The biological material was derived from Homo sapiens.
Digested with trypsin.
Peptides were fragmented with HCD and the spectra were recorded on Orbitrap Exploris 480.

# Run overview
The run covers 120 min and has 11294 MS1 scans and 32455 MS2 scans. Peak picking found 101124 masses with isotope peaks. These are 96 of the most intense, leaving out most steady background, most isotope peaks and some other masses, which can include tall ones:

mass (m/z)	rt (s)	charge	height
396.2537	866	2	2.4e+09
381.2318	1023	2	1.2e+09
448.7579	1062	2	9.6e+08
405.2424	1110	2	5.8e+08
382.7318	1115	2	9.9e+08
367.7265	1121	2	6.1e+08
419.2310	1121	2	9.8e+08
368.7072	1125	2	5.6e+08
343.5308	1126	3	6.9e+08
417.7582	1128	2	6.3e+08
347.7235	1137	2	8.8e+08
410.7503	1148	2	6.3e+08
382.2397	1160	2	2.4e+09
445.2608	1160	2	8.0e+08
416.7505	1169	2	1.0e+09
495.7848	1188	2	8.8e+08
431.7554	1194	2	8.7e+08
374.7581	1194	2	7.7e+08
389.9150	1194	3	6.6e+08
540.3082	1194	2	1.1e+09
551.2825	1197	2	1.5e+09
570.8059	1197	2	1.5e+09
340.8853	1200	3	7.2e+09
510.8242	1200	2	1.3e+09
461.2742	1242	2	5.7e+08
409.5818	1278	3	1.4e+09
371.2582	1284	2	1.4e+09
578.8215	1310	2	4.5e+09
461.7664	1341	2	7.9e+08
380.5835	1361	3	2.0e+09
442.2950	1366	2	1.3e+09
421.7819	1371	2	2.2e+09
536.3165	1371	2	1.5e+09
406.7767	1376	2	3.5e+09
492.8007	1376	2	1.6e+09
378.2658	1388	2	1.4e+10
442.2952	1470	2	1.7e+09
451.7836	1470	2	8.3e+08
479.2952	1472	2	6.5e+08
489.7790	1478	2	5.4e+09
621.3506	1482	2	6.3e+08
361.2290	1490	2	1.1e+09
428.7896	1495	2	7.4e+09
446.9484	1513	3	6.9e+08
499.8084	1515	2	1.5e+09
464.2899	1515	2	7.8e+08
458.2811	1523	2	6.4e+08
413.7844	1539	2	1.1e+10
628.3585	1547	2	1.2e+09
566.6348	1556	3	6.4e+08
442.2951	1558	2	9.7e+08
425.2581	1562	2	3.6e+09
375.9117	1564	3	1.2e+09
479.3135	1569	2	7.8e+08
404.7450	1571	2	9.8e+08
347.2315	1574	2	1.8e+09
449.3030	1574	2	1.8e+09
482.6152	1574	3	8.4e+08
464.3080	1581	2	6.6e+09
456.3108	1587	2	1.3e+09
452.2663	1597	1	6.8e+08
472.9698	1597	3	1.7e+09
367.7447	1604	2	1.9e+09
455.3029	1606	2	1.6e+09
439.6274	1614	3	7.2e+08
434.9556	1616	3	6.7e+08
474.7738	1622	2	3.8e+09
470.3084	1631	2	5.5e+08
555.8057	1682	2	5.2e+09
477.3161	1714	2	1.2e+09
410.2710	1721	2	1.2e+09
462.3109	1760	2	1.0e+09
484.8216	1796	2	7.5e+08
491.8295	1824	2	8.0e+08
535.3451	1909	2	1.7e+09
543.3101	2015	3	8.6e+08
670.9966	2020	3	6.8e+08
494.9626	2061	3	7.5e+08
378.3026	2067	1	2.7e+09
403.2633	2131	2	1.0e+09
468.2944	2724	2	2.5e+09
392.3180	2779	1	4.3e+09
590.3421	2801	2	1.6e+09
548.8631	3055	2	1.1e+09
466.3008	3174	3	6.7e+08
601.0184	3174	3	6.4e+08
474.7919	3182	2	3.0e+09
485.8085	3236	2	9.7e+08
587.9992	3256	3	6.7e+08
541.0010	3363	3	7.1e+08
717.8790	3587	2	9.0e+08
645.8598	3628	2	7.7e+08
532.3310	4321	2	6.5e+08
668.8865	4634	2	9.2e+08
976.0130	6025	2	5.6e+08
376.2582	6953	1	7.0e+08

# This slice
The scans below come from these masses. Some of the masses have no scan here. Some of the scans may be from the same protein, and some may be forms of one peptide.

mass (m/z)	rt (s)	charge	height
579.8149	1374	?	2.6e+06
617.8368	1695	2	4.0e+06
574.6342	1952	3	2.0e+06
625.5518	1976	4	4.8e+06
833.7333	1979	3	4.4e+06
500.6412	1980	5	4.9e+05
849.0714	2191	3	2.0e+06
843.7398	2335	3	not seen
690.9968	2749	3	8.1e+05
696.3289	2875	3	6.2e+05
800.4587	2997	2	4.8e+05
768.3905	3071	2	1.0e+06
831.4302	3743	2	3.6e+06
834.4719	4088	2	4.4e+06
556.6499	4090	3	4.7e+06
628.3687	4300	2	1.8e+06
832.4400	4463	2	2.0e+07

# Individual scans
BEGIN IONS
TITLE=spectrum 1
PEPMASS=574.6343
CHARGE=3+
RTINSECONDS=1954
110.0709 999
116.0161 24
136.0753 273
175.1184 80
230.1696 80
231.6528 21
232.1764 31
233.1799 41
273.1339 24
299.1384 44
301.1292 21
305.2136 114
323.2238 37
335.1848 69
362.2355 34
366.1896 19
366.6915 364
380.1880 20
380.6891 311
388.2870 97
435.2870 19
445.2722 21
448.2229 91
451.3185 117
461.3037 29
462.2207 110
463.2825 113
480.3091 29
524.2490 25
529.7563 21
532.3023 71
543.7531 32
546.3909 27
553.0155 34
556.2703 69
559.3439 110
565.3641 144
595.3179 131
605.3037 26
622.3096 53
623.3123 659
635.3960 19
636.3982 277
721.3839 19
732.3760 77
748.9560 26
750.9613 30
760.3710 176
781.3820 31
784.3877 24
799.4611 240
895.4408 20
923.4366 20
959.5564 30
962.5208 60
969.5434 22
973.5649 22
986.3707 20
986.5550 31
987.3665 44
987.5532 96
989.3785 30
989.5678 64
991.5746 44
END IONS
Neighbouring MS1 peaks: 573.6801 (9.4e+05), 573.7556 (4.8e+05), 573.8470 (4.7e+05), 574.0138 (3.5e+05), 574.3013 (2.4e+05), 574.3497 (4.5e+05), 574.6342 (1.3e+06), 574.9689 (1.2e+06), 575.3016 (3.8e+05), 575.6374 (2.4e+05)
ID: (+304.21)-GTC(+57.02)HYYANK(+304.21)
Confidence: 0.99
Runners-up: none close
Fragment ions:
110.0709,imm H
136.0753,imm Y
273.1339,int. HY-CO
301.1292,int. HY
305.2136,whole tag
362.2355,b1
380.6891,b4 2+
435.2870,a2
445.2722,b2-H2O
451.3185,y1
462.2207,b5 2+
463.2825,b2
543.7531,b6 2+
565.3641,y2
595.3179,a3
605.3037,b3-H2O
623.3123,b3
636.3982,y3
732.3760,a4
760.3710,b4
799.4611,y4
895.4408,a5
923.4366,b5
962.5208,y5

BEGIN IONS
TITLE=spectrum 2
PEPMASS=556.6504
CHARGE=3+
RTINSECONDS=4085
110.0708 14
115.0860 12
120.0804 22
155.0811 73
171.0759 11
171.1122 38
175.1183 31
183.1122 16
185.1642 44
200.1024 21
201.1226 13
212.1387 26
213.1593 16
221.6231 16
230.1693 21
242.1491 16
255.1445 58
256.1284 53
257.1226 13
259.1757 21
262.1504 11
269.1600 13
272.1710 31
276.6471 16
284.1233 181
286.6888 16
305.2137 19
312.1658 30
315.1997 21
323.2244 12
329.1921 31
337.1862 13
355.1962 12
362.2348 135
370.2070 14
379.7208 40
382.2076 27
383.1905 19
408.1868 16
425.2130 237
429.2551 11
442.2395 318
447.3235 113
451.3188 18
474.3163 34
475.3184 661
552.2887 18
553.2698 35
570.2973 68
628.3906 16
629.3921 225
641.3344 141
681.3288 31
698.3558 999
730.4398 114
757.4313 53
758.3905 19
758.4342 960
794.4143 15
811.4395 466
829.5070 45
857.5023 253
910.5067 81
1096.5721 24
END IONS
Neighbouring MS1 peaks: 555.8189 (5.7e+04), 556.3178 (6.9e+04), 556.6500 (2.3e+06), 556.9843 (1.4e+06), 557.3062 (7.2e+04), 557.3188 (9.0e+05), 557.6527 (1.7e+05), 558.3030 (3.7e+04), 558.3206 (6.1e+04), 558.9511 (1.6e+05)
ID: (+304.21)-GLPGEVLGAQP(+15.99)GPR
Confidence: 0.90
Runners-up: none close
Fragment ions:
155.0811,int. PG
171.0759,int. P(+15.99)G
171.1122,int. LG
175.1183,y1
185.1642,int. VL-CO
200.1024,int. AQ
213.1593,int. VL
221.6231,y4 2+
242.1491,int. LGA
255.1445,y2-NH3
257.1226,int. GAQ
272.1710,y2
284.1233,int. PGE
305.2137,whole tag
312.1658,y3-NH3
329.1921,y3
362.2348,b1
370.2070,int. LGAQ
383.1905,int. PGEV
425.2130,y4-NH3
442.2395,y4
447.3235,a2
475.3184,b2
553.2698,y5-NH3
570.2973,y5
629.3921,b4
641.3344,y6
681.3288,y7-NH3
698.3558,y7
730.4398,a5
758.4342,b5
794.4143,y8-NH3
811.4395,y8
829.5070,a6
857.5023,b6
910.5067,y9
1096.5721,y11

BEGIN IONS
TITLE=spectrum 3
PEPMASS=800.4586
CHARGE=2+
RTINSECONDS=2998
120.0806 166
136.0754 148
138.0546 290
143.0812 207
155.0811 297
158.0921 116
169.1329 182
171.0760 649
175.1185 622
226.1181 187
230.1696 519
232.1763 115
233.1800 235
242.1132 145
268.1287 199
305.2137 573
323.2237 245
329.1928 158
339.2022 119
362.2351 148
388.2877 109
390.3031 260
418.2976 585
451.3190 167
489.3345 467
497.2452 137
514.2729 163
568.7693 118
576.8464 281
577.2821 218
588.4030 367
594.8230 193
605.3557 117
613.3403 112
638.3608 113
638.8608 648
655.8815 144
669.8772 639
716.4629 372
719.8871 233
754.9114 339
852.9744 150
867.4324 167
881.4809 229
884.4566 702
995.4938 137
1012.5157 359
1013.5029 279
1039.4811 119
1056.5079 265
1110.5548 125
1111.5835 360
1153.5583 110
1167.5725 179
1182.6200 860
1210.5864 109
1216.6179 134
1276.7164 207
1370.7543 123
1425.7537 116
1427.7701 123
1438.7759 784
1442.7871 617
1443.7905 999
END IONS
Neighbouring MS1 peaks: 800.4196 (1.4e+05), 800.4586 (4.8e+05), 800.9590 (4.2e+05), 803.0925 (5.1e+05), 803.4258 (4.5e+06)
ID: (+304.21)-IAVQP(+15.99)GTVGPQGR
Confidence: 0.70
Runners-up: none close
Fragment ions:
158.0921,y1-NH3
175.1185,y1
305.2137,whole tag
390.3031,a1
418.2976,b1
489.3345,b2
497.2452,y5-NH3
514.2729,y5
588.4030,b3
613.3403,y6
716.4629,b4
867.4324,y9-NH3
884.4566,y9
995.4938,y10-NH3
1012.5157,y10
1111.5835,y11
1182.6200,y12

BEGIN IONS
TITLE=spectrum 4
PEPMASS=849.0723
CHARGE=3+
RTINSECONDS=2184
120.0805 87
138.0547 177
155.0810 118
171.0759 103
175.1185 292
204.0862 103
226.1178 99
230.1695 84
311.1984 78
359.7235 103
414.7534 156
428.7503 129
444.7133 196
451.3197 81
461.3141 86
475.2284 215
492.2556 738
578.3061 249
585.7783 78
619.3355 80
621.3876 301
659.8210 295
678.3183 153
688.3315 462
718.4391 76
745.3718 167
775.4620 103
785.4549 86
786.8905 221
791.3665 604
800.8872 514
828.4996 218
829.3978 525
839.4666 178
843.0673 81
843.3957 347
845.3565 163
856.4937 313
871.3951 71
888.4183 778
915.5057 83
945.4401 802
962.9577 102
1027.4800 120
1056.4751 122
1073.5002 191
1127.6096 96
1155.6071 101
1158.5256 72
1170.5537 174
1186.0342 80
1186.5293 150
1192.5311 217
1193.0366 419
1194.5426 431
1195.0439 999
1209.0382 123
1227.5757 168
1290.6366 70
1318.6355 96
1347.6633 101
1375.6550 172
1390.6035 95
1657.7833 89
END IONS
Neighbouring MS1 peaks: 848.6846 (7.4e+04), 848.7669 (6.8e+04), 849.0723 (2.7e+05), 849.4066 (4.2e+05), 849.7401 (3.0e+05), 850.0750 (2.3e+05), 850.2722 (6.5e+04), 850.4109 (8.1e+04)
ID: (+304.21)-RGPP(+15.99)GAP(+15.99)GEM(+15.99)GP(+15.99)QGPP(+15.99)GEP(+15.99)GFR
Confidence: 0.70
Runners-up: none close
Fragment ions:
120.0805,imm F
155.0810,int. GP
171.0759,int. P(+15.99)G
175.1185,y1
428.7503,b6 2+
444.7133,y8 2+
461.3141,b1
475.2284,y4-NH3
492.2556,y4
578.3061,b9 2+
678.3183,y6
785.4549,b5
791.3665,y7
800.8872,b13 2+
828.4996,a6
829.3978,b14 2+
839.4666,b6-NH3
843.0673,p-H2O 3+
843.3957,p-NH3 3+
845.3565,y16 2+
856.4937,b6
871.3951,y8-NH3
888.4183,y8
945.4401,y9
962.9577,b17 2+
1027.4800,b18 2+
1056.4751,y10-NH3
1073.5002,y10
1127.6096,a9
1155.6071,b9
1390.6035,y13
1657.7833,b14

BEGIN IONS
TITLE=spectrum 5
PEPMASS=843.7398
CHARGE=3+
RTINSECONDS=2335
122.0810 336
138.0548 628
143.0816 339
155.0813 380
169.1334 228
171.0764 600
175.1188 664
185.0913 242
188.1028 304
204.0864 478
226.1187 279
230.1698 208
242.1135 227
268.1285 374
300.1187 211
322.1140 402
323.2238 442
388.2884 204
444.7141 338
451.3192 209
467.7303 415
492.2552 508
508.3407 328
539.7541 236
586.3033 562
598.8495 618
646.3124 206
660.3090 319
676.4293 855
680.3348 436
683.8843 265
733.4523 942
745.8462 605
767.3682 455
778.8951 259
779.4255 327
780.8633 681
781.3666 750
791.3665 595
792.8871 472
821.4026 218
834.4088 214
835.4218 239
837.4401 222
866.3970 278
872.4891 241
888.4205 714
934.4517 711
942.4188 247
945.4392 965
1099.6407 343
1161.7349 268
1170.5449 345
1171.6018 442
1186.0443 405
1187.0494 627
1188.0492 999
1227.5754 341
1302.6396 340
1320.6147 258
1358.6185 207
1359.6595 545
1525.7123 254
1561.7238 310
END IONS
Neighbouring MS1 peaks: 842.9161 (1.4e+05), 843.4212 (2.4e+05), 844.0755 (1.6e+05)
ID: (+304.21)-RGP(+15.99)P(+15.99)GAP(+15.99)GEMGPQGPP(+15.99)GEP(+15.99)GFR
Confidence: 0.35
Runners-up: none close
Fragment ions:
175.1188,y1
242.1135,int. P(+15.99)GA
268.1285,int. GPP(+15.99)
300.1187,int. P(+15.99)GE
444.7141,y8 2+
492.2552,y4
586.3033,b9 2+
660.3090,y6-H2O
680.3348,b11 2+
791.3665,y7
792.8871,b13 2+
821.4026,b14 2+
872.4891,b6
888.4205,y8
945.4392,y9
1170.5449,y11
1171.6018,b9
1227.5754,y12
1302.6396,b10
1358.6185,y13
1359.6595,b11

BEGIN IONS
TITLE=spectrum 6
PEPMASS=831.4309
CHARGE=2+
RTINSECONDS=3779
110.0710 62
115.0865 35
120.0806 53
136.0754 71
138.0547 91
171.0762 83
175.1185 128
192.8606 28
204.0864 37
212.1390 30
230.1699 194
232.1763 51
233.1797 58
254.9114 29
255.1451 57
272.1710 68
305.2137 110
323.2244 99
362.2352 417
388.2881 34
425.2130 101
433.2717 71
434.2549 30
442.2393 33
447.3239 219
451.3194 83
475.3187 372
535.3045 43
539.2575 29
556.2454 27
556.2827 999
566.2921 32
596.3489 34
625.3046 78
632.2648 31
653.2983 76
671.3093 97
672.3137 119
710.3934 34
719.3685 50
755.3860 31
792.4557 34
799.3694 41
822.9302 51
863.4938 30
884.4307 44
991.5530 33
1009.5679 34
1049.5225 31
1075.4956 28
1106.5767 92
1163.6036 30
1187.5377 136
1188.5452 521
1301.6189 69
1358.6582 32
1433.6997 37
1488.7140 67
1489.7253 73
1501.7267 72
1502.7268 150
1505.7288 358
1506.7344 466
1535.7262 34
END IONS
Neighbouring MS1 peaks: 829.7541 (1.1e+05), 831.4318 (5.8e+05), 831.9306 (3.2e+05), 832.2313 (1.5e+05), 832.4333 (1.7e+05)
ID: (+304.21)-GIP(+15.99)GFAGADGGP(+15.99)GPR
Confidence: 0.70
Runners-up: none close
Fragment ions:
120.0806,imm F
171.0762,int. P(+15.99)G
175.1185,y1
255.1451,y2-NH3
272.1710,y2
305.2137,whole tag
362.2352,b1
425.2130,y4-NH3
442.2393,y4
447.3239,a2
475.3187,b2
539.2575,y6-NH3
556.2827,y6
653.2983,y7-H2O
671.3093,y7
792.4557,b5
799.3694,y9
863.4938,b6
991.5530,b8
1106.5767,b9
1163.6036,b10
1187.5377,y13

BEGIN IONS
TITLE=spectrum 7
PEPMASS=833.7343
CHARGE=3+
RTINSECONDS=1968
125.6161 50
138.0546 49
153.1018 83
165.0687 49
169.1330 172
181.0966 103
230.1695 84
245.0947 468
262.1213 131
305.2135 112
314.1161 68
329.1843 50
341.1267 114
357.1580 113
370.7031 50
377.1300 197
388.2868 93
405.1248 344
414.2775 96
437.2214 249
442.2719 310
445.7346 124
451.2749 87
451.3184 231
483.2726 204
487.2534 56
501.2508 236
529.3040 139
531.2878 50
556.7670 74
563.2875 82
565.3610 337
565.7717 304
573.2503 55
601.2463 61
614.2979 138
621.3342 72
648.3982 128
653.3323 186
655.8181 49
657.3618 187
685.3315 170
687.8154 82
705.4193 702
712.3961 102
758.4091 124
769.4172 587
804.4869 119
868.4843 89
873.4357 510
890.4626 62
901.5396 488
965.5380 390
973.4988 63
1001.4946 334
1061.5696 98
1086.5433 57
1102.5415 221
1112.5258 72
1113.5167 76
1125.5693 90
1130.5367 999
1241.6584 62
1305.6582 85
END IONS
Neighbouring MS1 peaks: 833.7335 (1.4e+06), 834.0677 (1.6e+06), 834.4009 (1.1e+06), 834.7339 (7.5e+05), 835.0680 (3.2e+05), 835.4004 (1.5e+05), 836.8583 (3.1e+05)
ID: (+304.21)-HSQTDQEPM(+15.99)C(+57.02)PVGM(+15.99)NK(+304.21)
Confidence: 0.99
Runners-up: none close
Fragment ions:
245.0947,int. PM(+15.99)
305.2135,whole tag
329.1843,b3 2+
357.1580,int. C(+57.02)PV
370.7031,b4-H2O 2+
405.1248,int. PM(+15.99)C(+57.02)
414.2775,a1
437.2214,b5 2+
442.2719,b1
451.2749,y6-CH4SO 2+
451.3184,y1
483.2726,y6 2+
501.2508,b6 2+
529.3040,b2
531.2878,y7-CH4SO 2+
556.7670,b7-H2O 2+
563.2875,y7 2+
565.3610,y2
565.7717,b7 2+
601.2463,int. PM(+15.99)C(+57.02)PV
614.2979,b8 2+
648.3982,y3-CH4SO
653.3323,y9-CH4SO 2+
657.3618,b3
685.3315,y9 2+
687.8154,b9 2+
705.4193,y4-CH4SO
712.3961,y3
758.4091,b4
769.4172,y4
804.4869,y5-CH4SO
868.4843,y5
873.4357,b5
901.5396,y6-CH4SO
965.5380,y6
973.4988,a6
1001.4946,b6
1061.5696,y7-CH4SO
1102.5415,a7
1112.5258,b7-H2O
1113.5167,b7-NH3
1125.5693,y7
1130.5367,b7
1305.6582,y9-CH4SO

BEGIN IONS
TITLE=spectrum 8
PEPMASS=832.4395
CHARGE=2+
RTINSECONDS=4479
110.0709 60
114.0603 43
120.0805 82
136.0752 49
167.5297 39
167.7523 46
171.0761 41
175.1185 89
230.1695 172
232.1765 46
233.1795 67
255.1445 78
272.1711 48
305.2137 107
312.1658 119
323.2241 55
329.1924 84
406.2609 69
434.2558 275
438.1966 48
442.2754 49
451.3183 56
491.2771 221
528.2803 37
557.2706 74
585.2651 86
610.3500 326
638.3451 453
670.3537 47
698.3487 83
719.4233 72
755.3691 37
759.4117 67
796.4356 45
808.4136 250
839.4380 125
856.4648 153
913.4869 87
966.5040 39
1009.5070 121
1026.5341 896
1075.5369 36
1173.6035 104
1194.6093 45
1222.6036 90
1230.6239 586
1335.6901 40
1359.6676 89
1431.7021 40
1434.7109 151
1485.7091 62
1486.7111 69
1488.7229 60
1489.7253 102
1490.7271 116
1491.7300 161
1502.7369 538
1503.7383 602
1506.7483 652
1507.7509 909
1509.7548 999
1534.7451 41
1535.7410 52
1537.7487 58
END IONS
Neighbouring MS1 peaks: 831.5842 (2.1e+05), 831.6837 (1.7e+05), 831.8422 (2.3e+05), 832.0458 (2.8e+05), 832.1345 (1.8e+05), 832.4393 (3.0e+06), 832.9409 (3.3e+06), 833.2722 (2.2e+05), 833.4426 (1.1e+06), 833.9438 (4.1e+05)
ID: (+304.21)-EGFP(+15.99)GPP(+15.99)GFIGPR
Confidence: 0.75
Runners-up: none close
Fragment ions:
120.0805,imm F
171.0761,int. P(+15.99)G
175.1185,y1
255.1445,y2-NH3
272.1711,y2
305.2137,whole tag
312.1658,y3-NH3
329.1924,y3
406.2609,a1
434.2558,b1
438.1966,int. P(+15.99)GPP(+15.99)G
442.2754,y4
491.2771,b2
528.2803,int. PP(+15.99)GFI
585.2651,int. P(+15.99)GPP(+15.99)GF
610.3500,a3
638.3451,b3
759.4117,y7
808.4136,b5
839.4380,y8-NH3
856.4648,y8
913.4869,y9
1009.5070,y10-NH3
1026.5341,y10
1075.5369,b8
1173.6035,y11
1194.6093,a9
1222.6036,b9
1230.6239,y12
1335.6901,b10

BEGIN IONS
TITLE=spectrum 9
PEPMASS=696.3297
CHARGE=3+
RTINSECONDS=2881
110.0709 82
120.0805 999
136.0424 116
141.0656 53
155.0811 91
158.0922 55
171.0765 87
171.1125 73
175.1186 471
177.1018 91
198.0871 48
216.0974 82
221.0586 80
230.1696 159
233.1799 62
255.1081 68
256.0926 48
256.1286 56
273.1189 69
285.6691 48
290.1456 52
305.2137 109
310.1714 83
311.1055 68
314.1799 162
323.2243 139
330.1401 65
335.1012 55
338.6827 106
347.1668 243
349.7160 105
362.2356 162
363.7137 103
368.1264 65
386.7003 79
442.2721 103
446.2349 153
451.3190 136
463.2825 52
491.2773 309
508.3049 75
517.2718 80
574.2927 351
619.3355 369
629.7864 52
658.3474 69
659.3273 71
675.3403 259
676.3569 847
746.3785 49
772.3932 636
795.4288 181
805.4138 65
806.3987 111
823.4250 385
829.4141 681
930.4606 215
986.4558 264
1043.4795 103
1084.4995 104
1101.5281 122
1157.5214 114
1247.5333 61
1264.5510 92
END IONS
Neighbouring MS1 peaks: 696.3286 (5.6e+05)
ID: (+304.21)-GEQGFM(+31.99)GNTGPTGAVGDR
Confidence: 0.90
Runners-up: none close
Fragment ions:
120.0805,imm F
155.0811,int. GP
158.0922,y1-NH3
171.1125,int. AV
175.1186,y1
198.0871,int. NT-H2O
216.0974,int. NT
221.0586,int. M(+31.99)G
256.1286,int. TGP
273.1189,y2-NH3
290.1456,y2
305.2137,whole tag
311.1055,int. FM(+31.99)
330.1401,y3-NH3
335.1012,int. M(+31.99)GN
347.1668,y3
362.2356,b1
368.1264,int. GFM(+31.99)
386.7003,y8 2+
446.2349,y4
463.2825,a2
491.2773,b2
517.2718,y5
574.2927,y6
619.3355,b3
658.3474,b4-H2O
659.3273,b4-NH3
675.3403,y7
676.3569,b4
772.3932,y8
795.4288,a5
805.4138,b5-H2O
806.3987,b5-NH3
823.4250,b5
829.4141,y9
930.4606,y10
986.4558,b6
1043.4795,b7
1084.4995,y12-NH3
1101.5281,y12
1157.5214,b8
1247.5333,y13-NH3
1264.5510,y13

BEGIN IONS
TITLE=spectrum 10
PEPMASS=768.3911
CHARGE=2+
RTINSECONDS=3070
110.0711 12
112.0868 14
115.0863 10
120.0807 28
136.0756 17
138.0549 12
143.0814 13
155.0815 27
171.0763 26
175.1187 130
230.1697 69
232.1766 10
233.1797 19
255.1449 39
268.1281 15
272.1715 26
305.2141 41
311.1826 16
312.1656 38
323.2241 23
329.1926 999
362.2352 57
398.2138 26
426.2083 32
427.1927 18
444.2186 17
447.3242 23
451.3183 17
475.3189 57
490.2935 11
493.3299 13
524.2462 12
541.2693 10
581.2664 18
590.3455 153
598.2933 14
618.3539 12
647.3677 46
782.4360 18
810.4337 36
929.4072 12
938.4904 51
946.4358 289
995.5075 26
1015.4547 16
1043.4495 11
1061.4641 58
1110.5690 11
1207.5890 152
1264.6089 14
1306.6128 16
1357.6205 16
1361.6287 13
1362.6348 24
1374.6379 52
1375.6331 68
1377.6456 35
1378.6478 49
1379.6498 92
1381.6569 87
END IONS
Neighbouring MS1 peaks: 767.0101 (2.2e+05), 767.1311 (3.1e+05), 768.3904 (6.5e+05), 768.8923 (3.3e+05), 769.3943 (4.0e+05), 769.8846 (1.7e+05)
ID: (+304.21)-GLDGYQGPDGPR
Confidence: 0.99
Runners-up: none close
Fragment ions:
112.0868,imm R-NH3
136.0756,imm Y
155.0815,int. GP
175.1187,y1
255.1449,y2-NH3
272.1715,y2
305.2141,whole tag
311.1826,y3-H2O
312.1656,y3-NH3
329.1926,y3
362.2352,b1
426.2083,y4-H2O
427.1927,y4-NH3
444.2186,y4
447.3242,a2
475.3189,b2
524.2462,y5-NH3
541.2693,y5
581.2664,y6-NH3
590.3455,b3
598.2933,y6
647.3677,b4
782.4360,a5
810.4337,b5
929.4072,y9-NH3
938.4904,b6
946.4358,y9
995.5075,b7
1043.4495,y10-H2O
1061.4641,y10
1207.5890,b9
1264.6089,b10

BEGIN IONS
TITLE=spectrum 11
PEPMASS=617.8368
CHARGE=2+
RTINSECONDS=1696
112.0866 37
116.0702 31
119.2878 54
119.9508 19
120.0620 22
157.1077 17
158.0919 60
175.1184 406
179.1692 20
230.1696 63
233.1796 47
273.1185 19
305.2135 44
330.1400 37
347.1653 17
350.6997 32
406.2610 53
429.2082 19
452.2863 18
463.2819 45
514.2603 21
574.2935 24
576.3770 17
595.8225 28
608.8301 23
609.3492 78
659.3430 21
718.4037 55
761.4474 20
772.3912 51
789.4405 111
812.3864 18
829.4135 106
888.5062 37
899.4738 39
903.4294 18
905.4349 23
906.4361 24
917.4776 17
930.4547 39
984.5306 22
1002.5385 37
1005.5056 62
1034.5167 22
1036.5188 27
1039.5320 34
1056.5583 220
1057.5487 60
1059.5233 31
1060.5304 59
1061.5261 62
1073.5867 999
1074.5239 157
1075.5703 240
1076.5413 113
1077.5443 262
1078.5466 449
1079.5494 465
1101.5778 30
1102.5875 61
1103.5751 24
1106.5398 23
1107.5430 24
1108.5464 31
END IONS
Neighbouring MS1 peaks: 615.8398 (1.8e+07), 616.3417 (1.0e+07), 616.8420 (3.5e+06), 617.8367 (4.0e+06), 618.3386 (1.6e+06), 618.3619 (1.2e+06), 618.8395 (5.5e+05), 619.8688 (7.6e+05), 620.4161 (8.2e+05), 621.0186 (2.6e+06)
Against scan 9, the neutral mass is about 852.31 Da lighter. Recurring here: that scan's y1, y3, y6, y8 and y9.
ID: (+304.21)-TGPTGAVGDR
Confidence: 0.99
Runners-up: none close
Fragment ions:
112.0866,imm R-NH3
157.1077,y1-H2O
158.0919,y1-NH3
175.1184,y1
273.1185,y2-NH3
305.2135,whole tag
330.1400,y3-NH3
347.1653,y3
406.2610,b1
429.2082,y4-NH3
463.2819,b2
574.2935,y6
608.8301,p-H2O 2+
718.4037,b5
761.4474,a6
772.3912,y8
789.4405,b6
812.3864,y9-NH3
829.4135,y9
888.5062,b7

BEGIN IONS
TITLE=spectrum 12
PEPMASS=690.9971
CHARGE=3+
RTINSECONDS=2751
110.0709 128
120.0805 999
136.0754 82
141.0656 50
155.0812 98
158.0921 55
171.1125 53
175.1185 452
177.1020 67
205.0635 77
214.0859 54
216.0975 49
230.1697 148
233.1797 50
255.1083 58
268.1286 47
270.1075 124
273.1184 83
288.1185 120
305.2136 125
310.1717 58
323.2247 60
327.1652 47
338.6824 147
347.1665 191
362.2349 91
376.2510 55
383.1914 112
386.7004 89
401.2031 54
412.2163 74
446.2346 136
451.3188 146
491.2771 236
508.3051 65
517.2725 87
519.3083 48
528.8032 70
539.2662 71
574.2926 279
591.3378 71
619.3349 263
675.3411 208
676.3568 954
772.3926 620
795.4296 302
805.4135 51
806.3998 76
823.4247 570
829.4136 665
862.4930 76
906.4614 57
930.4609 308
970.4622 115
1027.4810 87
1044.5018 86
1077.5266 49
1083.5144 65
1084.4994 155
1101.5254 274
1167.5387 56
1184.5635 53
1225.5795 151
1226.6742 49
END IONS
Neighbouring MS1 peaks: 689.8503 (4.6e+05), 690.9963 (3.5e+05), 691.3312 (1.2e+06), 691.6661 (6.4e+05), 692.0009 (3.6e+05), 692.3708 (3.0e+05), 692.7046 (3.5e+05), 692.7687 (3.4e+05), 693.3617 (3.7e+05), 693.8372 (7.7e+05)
Against scan 9, the neutral mass is about 16.00 Da lighter. The peaks in common include that scan's y5, y6, y7, y8, y8 2+, y9, y10 and y12. Shifted by that mass: scan 9's b6 to 970.4622, b7 to 1027.4810.
ID: (+304.21)-GEQGFM(+15.99)GNTGPTGAVGDR
Confidence: 0.99
Runners-up: none close
Fragment ions:
120.0805,imm F
155.0812,int. GP
158.0921,y1-NH3
171.1125,int. AV
175.1185,y1
205.0635,int. M(+15.99)G
216.0975,int. NT
273.1184,y2-NH3
305.2136,whole tag
327.1652,int. PTGA
347.1665,y3
362.2349,b1
386.7004,y8 2+
446.2346,y4
491.2771,b2
517.2725,y5
574.2926,y6
591.3378,a3
619.3349,b3
675.3411,y7
676.3568,b4
772.3926,y8
795.4296,a5
805.4135,b5-H2O
806.3998,b5-NH3
823.4247,b5
829.4136,y9
906.4614,b6-CH4SO
930.4609,y10
970.4622,b6
1027.4810,b7
1044.5018,y11
1077.5266,b8-CH4SO
1083.5144,y12-H2O
1084.4994,y12-NH3
1101.5254,y12
1184.5635,y13-CH4SO

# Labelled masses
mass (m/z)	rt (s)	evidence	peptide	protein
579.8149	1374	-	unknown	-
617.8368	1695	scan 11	(+304.21)-TGPTGAVGDR	COL4A2
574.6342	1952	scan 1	(+304.21)-GTC(+57.02)HYYANK(+304.21)	COL4A2
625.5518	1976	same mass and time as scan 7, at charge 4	(+304.21)-HSQTDQEPM(+15.99)C(+57.02)PVGM(+15.99)NK(+304.21)	COL4A2
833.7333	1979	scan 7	(+304.21)-HSQTDQEPM(+15.99)C(+57.02)PVGM(+15.99)NK(+304.21)	COL4A2
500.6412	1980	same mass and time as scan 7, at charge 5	(+304.21)-HSQTDQEPM(+15.99)C(+57.02)PVGM(+15.99)NK(+304.21)	COL4A2
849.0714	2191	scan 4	(+304.21)-RGPP(+15.99)GAP(+15.99)GEM(+15.99)GP(+15.99)QGPP(+15.99)GEP(+15.99)GFR (uncertain)	COL4A2, if the peptide is right
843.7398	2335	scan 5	(+304.21)-RGP(+15.99)P(+15.99)GAP(+15.99)GEMGPQGPP(+15.99)GEP(+15.99)GFR (only a guess)	COL4A2, if the peptide is right
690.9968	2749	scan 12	(+304.21)-GEQGFM(+15.99)GNTGPTGAVGDR	COL4A2
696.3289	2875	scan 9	(+304.21)-GEQGFM(+31.99)GNTGPTGAVGDR	COL4A2
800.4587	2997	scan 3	(+304.21)-IAVQP(+15.99)GTVGPQGR (uncertain)	COL4A2, if the peptide is right
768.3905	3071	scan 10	(+304.21)-GLDGYQGPDGPR	COL4A2
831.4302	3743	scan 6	(+304.21)-GIP(+15.99)GFAGADGGP(+15.99)GPR (uncertain)	COL4A2, if the peptide is right
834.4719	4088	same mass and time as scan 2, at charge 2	(+304.21)-GLPGEVLGAQP(+15.99)GPR	COL4A2
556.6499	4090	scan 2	(+304.21)-GLPGEVLGAQP(+15.99)GPR	COL4A2
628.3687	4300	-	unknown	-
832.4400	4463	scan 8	(+304.21)-EGFP(+15.99)GPP(+15.99)GFIGPR (uncertain)	COL4A2, if the peptide is right

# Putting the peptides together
- Scans 1, 2, 7, 9, 10, 11 and 12: 6 peptides of Collagen alpha-2(IV) chain (COL4A2, P08572). These scans cover residues 323-334, 771-784, 1350-1367, 1495-1510 and 1663-1671 of its 1712 residues. Scans 3, 4, 5, 6 and 8 may belong here too.